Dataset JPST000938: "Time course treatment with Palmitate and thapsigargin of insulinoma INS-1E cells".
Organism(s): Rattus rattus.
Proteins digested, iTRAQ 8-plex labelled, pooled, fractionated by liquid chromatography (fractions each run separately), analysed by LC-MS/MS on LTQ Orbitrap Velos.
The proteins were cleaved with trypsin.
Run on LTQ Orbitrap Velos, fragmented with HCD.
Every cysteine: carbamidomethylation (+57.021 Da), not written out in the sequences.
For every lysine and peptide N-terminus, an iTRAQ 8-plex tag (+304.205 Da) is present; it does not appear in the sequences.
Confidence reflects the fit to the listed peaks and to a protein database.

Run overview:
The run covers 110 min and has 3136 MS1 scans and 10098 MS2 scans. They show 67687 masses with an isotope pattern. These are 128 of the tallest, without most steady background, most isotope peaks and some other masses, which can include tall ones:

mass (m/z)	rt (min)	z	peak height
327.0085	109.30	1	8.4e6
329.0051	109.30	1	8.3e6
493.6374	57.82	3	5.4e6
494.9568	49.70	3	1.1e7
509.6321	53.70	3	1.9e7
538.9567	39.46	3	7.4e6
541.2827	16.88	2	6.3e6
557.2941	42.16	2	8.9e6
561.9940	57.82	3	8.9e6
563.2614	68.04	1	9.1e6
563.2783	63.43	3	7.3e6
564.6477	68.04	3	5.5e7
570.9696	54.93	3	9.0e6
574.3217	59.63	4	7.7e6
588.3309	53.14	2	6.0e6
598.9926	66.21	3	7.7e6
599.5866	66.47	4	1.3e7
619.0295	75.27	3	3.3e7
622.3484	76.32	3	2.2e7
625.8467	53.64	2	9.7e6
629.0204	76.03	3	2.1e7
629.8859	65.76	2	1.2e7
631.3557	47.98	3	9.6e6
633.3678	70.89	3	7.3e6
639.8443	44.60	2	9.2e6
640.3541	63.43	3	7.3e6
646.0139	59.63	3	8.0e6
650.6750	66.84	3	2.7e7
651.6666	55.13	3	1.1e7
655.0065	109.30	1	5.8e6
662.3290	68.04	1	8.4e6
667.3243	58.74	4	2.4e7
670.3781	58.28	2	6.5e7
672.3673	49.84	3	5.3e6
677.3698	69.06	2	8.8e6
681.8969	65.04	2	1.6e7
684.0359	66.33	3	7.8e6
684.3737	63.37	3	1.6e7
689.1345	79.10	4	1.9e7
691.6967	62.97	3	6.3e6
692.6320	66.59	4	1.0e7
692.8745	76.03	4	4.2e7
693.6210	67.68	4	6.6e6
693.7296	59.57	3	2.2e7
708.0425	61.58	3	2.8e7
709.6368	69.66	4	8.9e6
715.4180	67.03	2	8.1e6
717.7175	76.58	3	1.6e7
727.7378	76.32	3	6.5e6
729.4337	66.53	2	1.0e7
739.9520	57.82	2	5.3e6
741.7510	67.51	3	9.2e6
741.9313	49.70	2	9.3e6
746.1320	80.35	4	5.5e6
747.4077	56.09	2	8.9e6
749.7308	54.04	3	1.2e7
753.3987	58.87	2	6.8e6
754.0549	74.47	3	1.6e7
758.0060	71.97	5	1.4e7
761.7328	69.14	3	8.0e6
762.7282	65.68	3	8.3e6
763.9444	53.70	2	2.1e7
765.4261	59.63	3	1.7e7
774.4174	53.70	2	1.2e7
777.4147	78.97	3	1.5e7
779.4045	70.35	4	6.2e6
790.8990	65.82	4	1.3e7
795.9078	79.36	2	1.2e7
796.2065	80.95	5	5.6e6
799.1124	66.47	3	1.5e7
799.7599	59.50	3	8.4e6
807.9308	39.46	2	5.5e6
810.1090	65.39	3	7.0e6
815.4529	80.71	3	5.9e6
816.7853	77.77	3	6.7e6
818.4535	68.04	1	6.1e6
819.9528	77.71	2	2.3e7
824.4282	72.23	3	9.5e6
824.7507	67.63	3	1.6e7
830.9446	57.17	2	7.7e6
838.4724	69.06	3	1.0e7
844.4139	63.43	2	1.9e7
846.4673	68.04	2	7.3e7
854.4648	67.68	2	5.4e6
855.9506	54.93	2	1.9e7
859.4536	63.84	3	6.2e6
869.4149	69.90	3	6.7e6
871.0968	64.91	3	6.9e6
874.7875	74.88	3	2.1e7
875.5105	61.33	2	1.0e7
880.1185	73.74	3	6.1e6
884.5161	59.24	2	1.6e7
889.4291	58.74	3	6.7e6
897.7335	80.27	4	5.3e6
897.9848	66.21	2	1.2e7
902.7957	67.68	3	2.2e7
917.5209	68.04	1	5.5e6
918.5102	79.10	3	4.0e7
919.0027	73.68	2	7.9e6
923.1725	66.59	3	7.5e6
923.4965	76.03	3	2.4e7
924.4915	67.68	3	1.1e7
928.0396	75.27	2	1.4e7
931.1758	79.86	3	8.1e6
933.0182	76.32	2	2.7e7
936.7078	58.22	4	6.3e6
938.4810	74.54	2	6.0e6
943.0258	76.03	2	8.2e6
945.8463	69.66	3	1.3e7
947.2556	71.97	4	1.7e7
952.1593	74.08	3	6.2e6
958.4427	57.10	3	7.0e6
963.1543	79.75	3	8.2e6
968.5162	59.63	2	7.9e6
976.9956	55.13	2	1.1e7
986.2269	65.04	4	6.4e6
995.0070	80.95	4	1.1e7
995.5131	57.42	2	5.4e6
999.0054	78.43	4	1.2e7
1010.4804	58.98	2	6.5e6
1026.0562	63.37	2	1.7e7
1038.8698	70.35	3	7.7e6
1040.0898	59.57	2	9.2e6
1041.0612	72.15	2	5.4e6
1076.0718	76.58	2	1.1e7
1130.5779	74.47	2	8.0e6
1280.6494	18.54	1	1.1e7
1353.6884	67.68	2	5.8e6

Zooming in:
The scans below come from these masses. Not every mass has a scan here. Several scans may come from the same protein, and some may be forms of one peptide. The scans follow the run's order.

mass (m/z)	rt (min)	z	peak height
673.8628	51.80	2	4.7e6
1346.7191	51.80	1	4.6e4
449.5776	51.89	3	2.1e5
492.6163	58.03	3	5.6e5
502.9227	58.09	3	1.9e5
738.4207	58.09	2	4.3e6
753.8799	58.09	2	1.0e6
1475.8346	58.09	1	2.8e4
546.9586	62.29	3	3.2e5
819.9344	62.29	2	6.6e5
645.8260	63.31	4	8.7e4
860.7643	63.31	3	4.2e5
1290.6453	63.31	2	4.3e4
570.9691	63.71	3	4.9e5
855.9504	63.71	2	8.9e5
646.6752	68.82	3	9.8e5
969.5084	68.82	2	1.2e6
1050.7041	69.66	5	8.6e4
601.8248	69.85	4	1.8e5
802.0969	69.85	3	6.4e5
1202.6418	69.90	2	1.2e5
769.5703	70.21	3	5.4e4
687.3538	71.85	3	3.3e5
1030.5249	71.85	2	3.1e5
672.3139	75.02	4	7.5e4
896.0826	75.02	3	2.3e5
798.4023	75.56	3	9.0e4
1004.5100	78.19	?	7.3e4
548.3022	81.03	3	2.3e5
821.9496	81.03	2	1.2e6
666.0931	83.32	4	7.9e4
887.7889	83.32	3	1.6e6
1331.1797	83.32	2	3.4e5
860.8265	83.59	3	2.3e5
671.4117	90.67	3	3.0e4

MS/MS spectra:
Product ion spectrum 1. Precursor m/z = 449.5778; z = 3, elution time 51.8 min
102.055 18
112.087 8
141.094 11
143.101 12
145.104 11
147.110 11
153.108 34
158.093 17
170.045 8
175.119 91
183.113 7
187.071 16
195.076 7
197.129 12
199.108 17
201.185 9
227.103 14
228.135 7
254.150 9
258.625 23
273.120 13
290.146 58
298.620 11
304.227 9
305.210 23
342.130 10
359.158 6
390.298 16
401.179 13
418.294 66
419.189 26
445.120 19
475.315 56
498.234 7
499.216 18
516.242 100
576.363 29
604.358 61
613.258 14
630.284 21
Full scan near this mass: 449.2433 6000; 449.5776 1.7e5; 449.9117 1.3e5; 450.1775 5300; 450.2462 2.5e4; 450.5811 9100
Fragment ions:
516.242: y4
175.119: y1
418.294: b1
604.358: b3
290.146: y2
475.315: b2
576.363: a3
419.189: y3
305.210: tag ion
258.625: y4²⁺
630.284: y5
102.055: immonium E
499.216: y4-NH3
158.093: y1-NH3
199.108: int PE-CO
390.298: a1
187.071: int GE
227.103: int PE
613.258: y5-NH3
401.179: y3-H2O
273.120: y2-NH3
342.130: int PED
112.087: immonium R-NH3
228.135: int LN
498.234: y4-H2O
Candidates, best first:
- IGELNPEDR (prob. 99%)
From: Sulfite oxidase, mitochondrial (Suox, Q07116, Rattus norvegicus)

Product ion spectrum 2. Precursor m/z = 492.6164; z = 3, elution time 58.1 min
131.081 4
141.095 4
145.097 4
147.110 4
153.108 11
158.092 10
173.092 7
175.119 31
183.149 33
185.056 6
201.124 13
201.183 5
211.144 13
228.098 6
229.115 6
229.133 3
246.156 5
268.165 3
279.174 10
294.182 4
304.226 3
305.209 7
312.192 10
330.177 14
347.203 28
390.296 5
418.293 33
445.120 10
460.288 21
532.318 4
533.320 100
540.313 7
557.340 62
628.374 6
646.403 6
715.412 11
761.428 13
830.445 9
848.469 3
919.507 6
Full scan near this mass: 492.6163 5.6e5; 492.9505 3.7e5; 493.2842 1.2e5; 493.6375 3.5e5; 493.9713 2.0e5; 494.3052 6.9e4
Fragment ions:
533.320: b2
557.340: y5
418.293: b1
183.149: int PI-CO
175.119: y1
347.203: y3
460.288: y4
330.177: y3-NH3
201.124: int DI-CO
211.144: int PI
761.428: b4
715.412: y7
312.192: int PIT
158.092: y1-NH3
279.174: y5²⁺
830.445: y8
173.092: int TA
305.209: tag ion
540.313: y5-NH3
229.115: int DI
646.403: b3
919.507: b6
628.374: y6
390.296: a1
246.156: y2
145.097: int TA-CO
294.182: int PIT-H2O
229.133: y2-NH3
848.469: b5
Candidates, best first:
- LDIDSAPITAR (prob. 99%)
From: Pyruvate kinase PKM (Pkm, P11980, Rattus norvegicus)

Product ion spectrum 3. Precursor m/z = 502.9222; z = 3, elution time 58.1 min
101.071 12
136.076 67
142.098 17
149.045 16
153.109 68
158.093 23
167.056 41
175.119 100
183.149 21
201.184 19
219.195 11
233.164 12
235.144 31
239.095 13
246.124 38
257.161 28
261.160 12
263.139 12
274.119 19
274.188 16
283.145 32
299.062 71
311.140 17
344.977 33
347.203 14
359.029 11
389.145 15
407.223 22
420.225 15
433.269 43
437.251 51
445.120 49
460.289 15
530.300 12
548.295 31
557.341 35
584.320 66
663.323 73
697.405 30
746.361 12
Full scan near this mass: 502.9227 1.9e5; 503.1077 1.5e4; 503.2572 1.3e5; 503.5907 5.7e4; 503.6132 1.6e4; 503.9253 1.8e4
Fragment ions:
175.119: y1
663.323: b3
136.076: immonium Y
584.320: y4
437.251: y3
433.269: b1
283.145: int FY-CO
235.144: int YV-CO
548.295: b2
697.405: y5
257.161: y2-NH3
158.093: y1-NH3
311.140: int FY
274.188: y2
420.225: y3-NH3
101.071: immonium Q
261.160: int LF
746.361: b4-CH4SO
233.164: int LF-CO
263.139: int YV
Candidates, best first:
- QDDM[Oxidation]LFYVR (prob. 99%)
From: Uncharacterized protein KIAA0930 homolog (Q4G008, Rattus norvegicus)

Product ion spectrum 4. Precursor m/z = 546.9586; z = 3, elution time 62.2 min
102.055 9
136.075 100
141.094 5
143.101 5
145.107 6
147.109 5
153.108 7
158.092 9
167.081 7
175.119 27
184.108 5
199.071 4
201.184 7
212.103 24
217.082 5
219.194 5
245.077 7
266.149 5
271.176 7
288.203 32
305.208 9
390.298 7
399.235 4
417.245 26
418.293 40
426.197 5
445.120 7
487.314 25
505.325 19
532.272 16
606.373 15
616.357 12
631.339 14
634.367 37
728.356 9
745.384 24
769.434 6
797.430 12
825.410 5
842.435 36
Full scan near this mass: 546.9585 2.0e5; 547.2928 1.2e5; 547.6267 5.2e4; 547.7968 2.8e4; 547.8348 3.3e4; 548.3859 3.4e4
Fragment ions:
136.075: immonium Y
418.293: b1
634.367: b3
842.435: y7
288.203: y2
175.119: y1
417.245: y3
487.314: b2-H2O
745.384: y6
212.103: int PN
505.325: b2
532.272: y4
606.373: a3
631.339: y5
616.357: b3-H2O
797.430: b4
102.055: immonium E
305.208: tag ion
728.356: y6-NH3
158.092: y1-NH3
390.298: a1
245.077: int DE
271.176: y2-NH3
769.434: a4
217.082: int SE
426.197: int PNVD
825.410: y7-NH3
184.108: int PN-CO
399.235: y3-H2O
199.071: int SE-H2O
Candidates, best first:
- LSEYPNVDELR (prob. 99%)
From: Rho guanine nucleotide exchange factor 12 (Arhgef12, Q5BMA6, Rattus norvegicus)

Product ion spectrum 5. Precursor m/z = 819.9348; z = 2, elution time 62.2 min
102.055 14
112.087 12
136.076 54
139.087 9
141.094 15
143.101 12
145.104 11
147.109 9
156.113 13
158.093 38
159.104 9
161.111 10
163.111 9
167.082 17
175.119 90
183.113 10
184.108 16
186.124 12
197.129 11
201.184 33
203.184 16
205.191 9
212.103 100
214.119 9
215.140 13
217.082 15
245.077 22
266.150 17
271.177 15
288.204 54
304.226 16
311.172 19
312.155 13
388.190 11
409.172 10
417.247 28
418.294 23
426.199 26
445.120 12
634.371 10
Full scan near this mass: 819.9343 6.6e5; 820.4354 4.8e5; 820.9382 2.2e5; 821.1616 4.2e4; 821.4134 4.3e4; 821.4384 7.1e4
Same neutral mass as scan 4, at another charge and at about the same time. Shared peaks include that scan's b1, b3, y1, y2 and y3.
Fragment ions:
175.119: y1
136.076: immonium Y
288.204: y2
158.093: y1-NH3
417.247: y3
426.199: int PNVD
418.294: b1
311.172: int PNV
271.177: y2-NH3
102.055: immonium E
112.087: immonium R-NH3
634.371: b3
Candidates, best first:
- LSEYPNVDELR (prob. 99%)
From: Rho guanine nucleotide exchange factor 12 (Arhgef12, Q5BMA6, Rattus norvegicus)

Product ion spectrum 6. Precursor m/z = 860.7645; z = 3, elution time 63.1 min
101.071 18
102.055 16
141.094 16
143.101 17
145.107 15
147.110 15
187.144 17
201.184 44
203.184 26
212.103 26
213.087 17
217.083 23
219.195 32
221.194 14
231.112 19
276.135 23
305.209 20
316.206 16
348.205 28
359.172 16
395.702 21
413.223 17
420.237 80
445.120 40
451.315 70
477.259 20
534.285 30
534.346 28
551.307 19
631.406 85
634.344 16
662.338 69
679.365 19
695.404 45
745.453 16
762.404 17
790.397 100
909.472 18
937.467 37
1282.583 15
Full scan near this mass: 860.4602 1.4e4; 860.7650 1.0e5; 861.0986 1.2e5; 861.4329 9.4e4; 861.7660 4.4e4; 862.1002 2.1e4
Fragment ions:
790.397: b5
631.406: y3-CH4SO
420.237: b1
451.315: y1
662.338: b4
695.404: y3
937.467: b6
534.285: b3
534.346: y2-CH4SO
348.205: y3²⁺
212.103: int NP
217.083: int SE
276.135: int QF
477.259: b2
305.209: tag ion
909.472: a6
101.071: immonium Q
762.404: a5
634.344: a4
316.206: y3-CH4SO²⁺
102.055: immonium E
745.453: y4-CH4SO
1282.583: b9
Candidates, best first:
- DGGQQFSEEFQTLNPM[Oxidation]K (prob. 99%)
From: Maleylacetoacetate isomerase (Gstz1, P57113, Rattus norvegicus)

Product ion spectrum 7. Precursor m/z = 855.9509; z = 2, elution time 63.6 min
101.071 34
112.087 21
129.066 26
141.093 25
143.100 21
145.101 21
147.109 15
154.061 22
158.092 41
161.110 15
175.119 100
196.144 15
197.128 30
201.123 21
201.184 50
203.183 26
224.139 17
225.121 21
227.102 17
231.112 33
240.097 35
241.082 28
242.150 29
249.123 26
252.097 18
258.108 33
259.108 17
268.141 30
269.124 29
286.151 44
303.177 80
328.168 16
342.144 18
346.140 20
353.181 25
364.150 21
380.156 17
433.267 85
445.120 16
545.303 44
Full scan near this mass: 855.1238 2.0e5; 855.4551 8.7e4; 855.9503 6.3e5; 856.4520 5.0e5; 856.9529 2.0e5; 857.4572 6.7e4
Fragment ions:
175.119: y1
433.267: b1
303.177: y2
545.303: y4
286.151: y2-NH3
158.092: y1-NH3
101.071: immonium Q
112.087: immonium R-NH3
364.150: int FTD
346.140: int FTD-H2O
Candidates, best first:
- QLQEFTDLEQR (prob. 90%)
From: Protein phosphatase 1 regulatory subunit 37 (Ppp1r37, B2RYF1, Rattus norvegicus)

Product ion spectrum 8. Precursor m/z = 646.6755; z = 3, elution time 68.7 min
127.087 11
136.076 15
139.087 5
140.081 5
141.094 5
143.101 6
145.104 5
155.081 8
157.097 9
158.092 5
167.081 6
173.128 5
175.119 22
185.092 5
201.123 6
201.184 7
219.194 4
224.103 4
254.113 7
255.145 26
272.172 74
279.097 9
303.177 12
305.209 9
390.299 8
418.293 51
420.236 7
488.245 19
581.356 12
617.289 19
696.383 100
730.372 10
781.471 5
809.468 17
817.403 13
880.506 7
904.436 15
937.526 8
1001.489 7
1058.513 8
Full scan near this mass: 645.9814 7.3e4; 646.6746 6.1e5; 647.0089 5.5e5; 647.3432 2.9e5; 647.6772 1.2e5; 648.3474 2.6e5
Fragment ions:
696.383: b3
272.172: y2
418.293: b1
255.145: y2-NH3
175.119: y1
488.245: y4
617.289: y5
809.468: b4
136.076: immonium Y
904.436: y8
817.403: y7
581.356: b2
127.087: int GP-CO
730.372: y6
305.209: tag ion
157.097: int PS-CO
279.097: int YD
155.081: int GP
390.299: a1
1058.513: y10
937.526: b6
1001.489: y9
880.506: b5
167.081: int PS-H2O
201.123: int SL
185.092: int PS
158.092: y1-NH3
173.128: int SL-CO
781.471: a4
Candidates, best first:
- LYDLAGPSSLESEPR (prob. 99%)
From: ARFGEF family member 3 (Arfgef3, A0A8I5ZMK5, Rattus norvegicus)

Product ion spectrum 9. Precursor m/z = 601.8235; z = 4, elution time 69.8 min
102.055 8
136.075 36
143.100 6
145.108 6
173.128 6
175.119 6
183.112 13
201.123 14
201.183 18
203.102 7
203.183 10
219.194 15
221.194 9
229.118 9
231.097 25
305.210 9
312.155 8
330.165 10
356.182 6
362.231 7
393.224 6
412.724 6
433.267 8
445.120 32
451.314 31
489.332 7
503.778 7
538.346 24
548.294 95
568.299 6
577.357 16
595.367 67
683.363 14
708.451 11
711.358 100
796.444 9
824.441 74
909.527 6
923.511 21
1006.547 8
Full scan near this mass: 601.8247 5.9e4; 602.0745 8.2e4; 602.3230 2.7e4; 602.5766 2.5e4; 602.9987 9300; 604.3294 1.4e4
Fragment ions:
711.358: b4
548.294: b3
824.441: b5
595.367: y3
136.075: immonium Y
451.314: y1
231.097: int TE
538.346: y2
923.511: b6
577.357: y3-H2O
201.123: int VT
683.363: a4
183.112: int VT-H2O
708.451: y4
330.165: int VTE
796.444: a5
305.210: tag ion
229.118: int EV
433.267: b2
1006.547: b7-H2O
312.155: int VTE-H2O
102.055: immonium E
503.778: y8-NH3²⁺
362.231: b1
203.102: int TE-CO
568.299: y9-NH3²⁺
173.128: int VT-CO
909.527: y7
Candidates, best first:
- GADYLVTEVENGGSLGSK (prob. 99%)
From: Pyruvate kinase PKM (Pkm, P11980, Rattus norvegicus)

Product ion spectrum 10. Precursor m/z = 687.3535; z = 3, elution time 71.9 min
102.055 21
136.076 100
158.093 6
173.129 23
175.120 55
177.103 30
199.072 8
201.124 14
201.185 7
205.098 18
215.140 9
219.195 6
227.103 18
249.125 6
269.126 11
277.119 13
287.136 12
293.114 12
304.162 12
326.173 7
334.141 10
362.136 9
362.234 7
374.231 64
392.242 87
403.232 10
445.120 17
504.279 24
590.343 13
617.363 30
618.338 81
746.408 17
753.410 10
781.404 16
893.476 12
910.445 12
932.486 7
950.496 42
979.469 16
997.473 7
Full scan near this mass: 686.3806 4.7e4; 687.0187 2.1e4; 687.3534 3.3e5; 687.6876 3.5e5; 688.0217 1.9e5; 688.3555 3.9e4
Fragment ions:
136.076: immonium Y
392.242: b1
618.338: b3
175.120: y1
950.496: y8
177.103: int GF-CO
617.363: y5
504.279: y4
173.129: int SL-CO
102.055: immonium E
227.103: int PE
205.098: int GF
746.408: y6
781.404: b4
979.469: b6-H2O
201.124: int SL
277.119: int FE
590.343: a3
287.136: y2-NH3
293.114: int EY
304.162: y2
910.445: b5
893.476: y7
334.141: int GFE
403.232: y3
753.410: a4
215.140: int LT
997.473: b6
932.486: y8-H2O
249.125: int FE-CO
158.093: y1-NH3
Candidates, best first:
- SPEYESLGFELTVER (prob. 99%)
From: Cytosolic purine 5'-nucleotidase (Nt5c2, D3ZMY7, Rattus norvegicus)

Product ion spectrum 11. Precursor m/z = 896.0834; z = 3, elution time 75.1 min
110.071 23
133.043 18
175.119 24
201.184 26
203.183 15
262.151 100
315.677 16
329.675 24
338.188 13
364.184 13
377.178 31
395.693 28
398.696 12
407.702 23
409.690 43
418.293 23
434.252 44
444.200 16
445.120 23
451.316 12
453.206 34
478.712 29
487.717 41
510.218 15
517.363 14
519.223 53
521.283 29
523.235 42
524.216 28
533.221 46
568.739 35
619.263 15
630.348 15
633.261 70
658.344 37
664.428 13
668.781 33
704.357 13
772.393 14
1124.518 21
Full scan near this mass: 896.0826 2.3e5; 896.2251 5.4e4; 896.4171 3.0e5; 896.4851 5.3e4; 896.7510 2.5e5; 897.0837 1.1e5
Fragment ions:
262.151: y2
633.261: b8²⁺
533.221: b6²⁺
434.252: b1
409.690: b4²⁺
658.344: b3
568.739: b7²⁺
453.206: b5²⁺
668.781: b9²⁺
377.178: y3
521.283: b2
524.216: b6-H2O²⁺
329.675: b3²⁺
175.119: y1
110.071: immonium H
1124.518: y10
133.043: immonium C(cam)
444.200: b5-H2O²⁺
630.348: a3
704.357: y6
Candidates, best first:
- ESHCSCAEALLSGFEVIDDSR (prob. 99%)
From: Adenylate cyclase type 9 (Adcy9, M0R5U4, Rattus norvegicus)

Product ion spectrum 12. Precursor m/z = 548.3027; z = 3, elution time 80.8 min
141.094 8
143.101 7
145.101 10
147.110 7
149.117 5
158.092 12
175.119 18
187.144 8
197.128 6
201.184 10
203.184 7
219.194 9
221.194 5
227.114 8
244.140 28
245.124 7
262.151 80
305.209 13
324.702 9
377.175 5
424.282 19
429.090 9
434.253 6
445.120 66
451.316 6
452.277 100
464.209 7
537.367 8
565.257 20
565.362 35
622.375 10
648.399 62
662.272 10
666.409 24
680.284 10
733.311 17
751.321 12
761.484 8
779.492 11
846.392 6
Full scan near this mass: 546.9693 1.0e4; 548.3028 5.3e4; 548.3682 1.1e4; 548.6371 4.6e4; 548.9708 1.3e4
Fragment ions:
452.277: b1
262.151: y2
648.399: b3-H2O
565.362: b2
244.140: y2-H2O
666.409: b3
565.257: y5
424.282: a1
175.119: y1
733.311: y7-H2O
305.209: tag ion
158.092: y1-NH3
751.321: y7
779.492: b4
680.284: y6
662.272: y6-H2O
761.484: b4-H2O
537.367: a2
464.209: y4
245.124: y2-NH3
846.392: y8-H2O
377.175: y3
Candidates, best first:
- FITLLADTSDSR (prob. 99%)
From: Integrator complex subunit 1 (Ints1, F1M8D7, Rattus norvegicus)

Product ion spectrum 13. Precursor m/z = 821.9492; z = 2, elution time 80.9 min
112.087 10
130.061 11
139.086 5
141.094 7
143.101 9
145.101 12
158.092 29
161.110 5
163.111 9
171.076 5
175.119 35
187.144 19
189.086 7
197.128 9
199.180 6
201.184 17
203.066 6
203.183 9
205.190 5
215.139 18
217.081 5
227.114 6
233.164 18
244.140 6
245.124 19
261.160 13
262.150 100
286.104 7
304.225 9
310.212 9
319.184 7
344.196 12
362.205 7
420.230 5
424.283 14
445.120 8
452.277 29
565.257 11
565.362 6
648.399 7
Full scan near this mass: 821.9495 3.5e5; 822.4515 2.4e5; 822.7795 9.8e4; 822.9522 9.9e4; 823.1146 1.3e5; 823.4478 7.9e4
Same neutral mass as scan 12, in a different charge state and at about the same time. Shared peaks include scan 12's b1, b2, y1, y2 and y5.
Fragment ions:
262.150: y2
175.119: y1
452.277: b1
158.092: y1-NH3
187.144: int IT-CO
245.124: y2-NH3
215.139: int IT
424.283: a1
565.257: y5
112.087: immonium R-NH3
197.128: int IT-H2O
648.399: b3-H2O
189.086: int TS
203.066: int SD
565.362: b2
244.140: y2-H2O
217.081: int DT
171.076: int TS-H2O
Candidates, best first:
- FITLLADTSDSR (prob. 90%)
From: Integrator complex subunit 1 (Ints1, F1M8D7, Rattus norvegicus)

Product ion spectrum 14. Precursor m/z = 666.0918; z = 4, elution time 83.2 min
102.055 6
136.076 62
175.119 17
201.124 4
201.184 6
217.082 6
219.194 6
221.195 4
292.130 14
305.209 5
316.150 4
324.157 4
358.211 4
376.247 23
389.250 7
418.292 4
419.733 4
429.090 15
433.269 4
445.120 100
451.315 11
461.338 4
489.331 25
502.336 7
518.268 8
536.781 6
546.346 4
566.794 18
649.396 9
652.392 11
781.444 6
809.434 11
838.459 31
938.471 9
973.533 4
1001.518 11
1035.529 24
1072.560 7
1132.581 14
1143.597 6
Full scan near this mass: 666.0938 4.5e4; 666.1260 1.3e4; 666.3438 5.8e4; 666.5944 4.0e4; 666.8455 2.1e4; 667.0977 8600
Fragment ions:
136.076: immonium Y
838.459: b5
489.331: b2
1035.529: y8
376.247: b1
566.794: y9²⁺
175.119: y1
1132.581: y9
292.130: int GYA
652.392: b3
809.434: y6
1001.518: b6
649.396: y5
938.471: y7
518.268: y8²⁺
502.336: y4
389.250: y3
1072.560: b7
781.444: b4
1143.597: b8
102.055: immonium E
217.082: int TD
305.209: tag ion
973.533: a6
324.157: int PPE
201.124: int VT
316.150: int VTD
461.338: a2
Candidates, best first:
- ALYEGYAAVTDAPPECFLTLR (prob. 99%)
From: Dipeptidyl peptidase 3 (Dpp3, O55096, Rattus norvegicus)

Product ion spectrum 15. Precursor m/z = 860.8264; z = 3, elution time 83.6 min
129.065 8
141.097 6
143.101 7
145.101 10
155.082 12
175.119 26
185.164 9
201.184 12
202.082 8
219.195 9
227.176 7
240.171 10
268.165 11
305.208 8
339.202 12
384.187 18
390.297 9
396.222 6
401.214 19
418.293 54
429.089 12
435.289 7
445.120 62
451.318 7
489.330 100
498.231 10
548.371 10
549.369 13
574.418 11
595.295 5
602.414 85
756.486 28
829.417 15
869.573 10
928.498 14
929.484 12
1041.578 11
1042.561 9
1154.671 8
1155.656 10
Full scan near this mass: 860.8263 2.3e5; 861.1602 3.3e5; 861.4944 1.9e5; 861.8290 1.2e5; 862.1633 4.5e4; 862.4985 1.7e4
Fragment ions:
489.330: b2
602.414: b3
418.293: b1
756.486: b5
175.119: y1
401.214: y3
384.187: y3-NH3
829.417: y7
928.498: y8
339.202: int AIPG
155.082: int PG
268.165: int IPG
574.418: a3
1041.578: y9
869.573: b6
498.231: y4-NH3
1155.656: y10 iso1
390.297: a1
305.208: tag ion
1154.671: y10
202.082: int SN
129.065: int AG
227.176: int LL
396.222: int PGLAG
Candidates, best first:
- IAIPGLAGAGN[Deamidated]SVLLVSNLNPER (prob. 75%)
- IAIPGLAGAGNSVLLVSNLNPER as its M+1 isotope (prob. 5%)
From: Polypyrimidine tract-binding protein 1 (Ptbp1, Q00438, Rattus norvegicus), if the peptide is right

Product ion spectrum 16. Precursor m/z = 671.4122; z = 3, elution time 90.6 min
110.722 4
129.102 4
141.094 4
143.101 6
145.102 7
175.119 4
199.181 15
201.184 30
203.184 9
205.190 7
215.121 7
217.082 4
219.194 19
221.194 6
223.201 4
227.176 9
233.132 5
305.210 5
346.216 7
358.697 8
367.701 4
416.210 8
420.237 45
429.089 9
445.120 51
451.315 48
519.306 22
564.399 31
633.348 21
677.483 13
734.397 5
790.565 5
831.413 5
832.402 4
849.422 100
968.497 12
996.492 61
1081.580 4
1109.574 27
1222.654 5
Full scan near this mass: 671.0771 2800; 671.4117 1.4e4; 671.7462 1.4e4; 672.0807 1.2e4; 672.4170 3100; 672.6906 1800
Fragment ions:
849.422: b5
996.492: b6
451.315: y1
420.237: b1
564.399: y2
1109.574: b7
519.306: b2
633.348: b3
199.181: int LL-CO
677.483: y3
968.497: a6
227.176: int LL
734.397: b4
790.565: y4
305.210: tag ion
831.413: b5-H2O
1222.654: b8
1081.580: a7
217.082: int TD
832.402: b5-NH3
Candidates, best first:
- DVNTDFLLILLK (prob. 99%)
From: ATP-dependent RNA helicase DHX30 (Dhx30, Q5BJS0, Rattus norvegicus)

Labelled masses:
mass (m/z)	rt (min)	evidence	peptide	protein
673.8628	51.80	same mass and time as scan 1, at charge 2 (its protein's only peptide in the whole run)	IGELNPEDR	Suox (rests on one peptide)
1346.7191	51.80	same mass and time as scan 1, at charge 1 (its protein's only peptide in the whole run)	IGELNPEDR	Suox (rests on one peptide)
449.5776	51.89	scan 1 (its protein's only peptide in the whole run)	IGELNPEDR	Suox (rests on one peptide)
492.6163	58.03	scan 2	LDIDSAPITAR	Pkm
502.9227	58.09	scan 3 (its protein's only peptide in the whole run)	QDDM[Oxidation]LFYVR	Uncharacterized protein KIAA0930 homolog (Q4G008) (rests on one peptide)
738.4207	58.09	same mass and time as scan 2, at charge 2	LDIDSAPITAR	Pkm
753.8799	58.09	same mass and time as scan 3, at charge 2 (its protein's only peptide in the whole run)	QDDM[Oxidation]LFYVR	Uncharacterized protein KIAA0930 homolog (Q4G008) (rests on one peptide)
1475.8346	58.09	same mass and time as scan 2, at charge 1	LDIDSAPITAR	Pkm
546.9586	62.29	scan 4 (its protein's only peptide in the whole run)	LSEYPNVDELR	Arhgef12 (rests on one peptide)
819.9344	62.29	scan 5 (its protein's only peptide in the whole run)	LSEYPNVDELR	Arhgef12 (rests on one peptide)
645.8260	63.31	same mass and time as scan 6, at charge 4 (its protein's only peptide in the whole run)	DGGQQFSEEFQTLNPM[Oxidation]K	Gstz1 (rests on one peptide)
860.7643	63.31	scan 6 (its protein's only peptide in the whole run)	DGGQQFSEEFQTLNPM[Oxidation]K	Gstz1 (rests on one peptide)
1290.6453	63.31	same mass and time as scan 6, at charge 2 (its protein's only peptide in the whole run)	DGGQQFSEEFQTLNPM[Oxidation]K	Gstz1 (rests on one peptide)
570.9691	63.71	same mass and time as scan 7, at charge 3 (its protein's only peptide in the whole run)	QLQEFTDLEQR	Ppp1r37 (rests on one peptide)
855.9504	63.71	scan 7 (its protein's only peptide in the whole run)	QLQEFTDLEQR	Ppp1r37 (rests on one peptide)
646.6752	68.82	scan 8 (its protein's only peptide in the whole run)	LYDLAGPSSLESEPR	Arfgef3 (rests on one peptide)
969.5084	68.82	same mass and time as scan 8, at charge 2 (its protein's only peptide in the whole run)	LYDLAGPSSLESEPR	Arfgef3 (rests on one peptide)
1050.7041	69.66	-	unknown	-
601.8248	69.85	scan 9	GADYLVTEVENGGSLGSK	Pkm
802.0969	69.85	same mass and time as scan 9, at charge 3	GADYLVTEVENGGSLGSK	Pkm
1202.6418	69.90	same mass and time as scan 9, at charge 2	GADYLVTEVENGGSLGSK	Pkm
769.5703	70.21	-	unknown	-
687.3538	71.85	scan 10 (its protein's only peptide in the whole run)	SPEYESLGFELTVER	Nt5c2 (rests on one peptide)
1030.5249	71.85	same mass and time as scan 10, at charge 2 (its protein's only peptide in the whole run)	SPEYESLGFELTVER	Nt5c2 (rests on one peptide)
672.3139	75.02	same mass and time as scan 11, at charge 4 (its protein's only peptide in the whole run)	ESHCSCAEALLSGFEVIDDSR	Adcy9 (rests on one peptide)
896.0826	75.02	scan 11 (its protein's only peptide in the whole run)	ESHCSCAEALLSGFEVIDDSR	Adcy9 (rests on one peptide)
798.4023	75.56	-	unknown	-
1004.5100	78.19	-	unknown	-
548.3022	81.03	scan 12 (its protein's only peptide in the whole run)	FITLLADTSDSR	Ints1 (rests on one peptide)
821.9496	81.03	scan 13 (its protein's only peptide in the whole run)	FITLLADTSDSR	Ints1 (rests on one peptide)
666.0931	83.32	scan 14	ALYEGYAAVTDAPPECFLTLR	Dpp3
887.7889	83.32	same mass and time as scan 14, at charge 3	ALYEGYAAVTDAPPECFLTLR	Dpp3
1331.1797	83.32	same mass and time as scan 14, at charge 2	ALYEGYAAVTDAPPECFLTLR	Dpp3
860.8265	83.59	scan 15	IAIPGLAGAGN[Deamidated]SVLLVSNLNPER (uncertain)	Ptbp1, if the peptide is right
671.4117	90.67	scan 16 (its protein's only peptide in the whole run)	DVNTDFLLILLK	Dhx30 (rests on one peptide)

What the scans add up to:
- Scans 2 and 9: 2 peptides of Pyruvate kinase PKM (Pkm, P11980, Rattus norvegicus). These scans cover residues 33-43 and 189-206 of its 531 residues.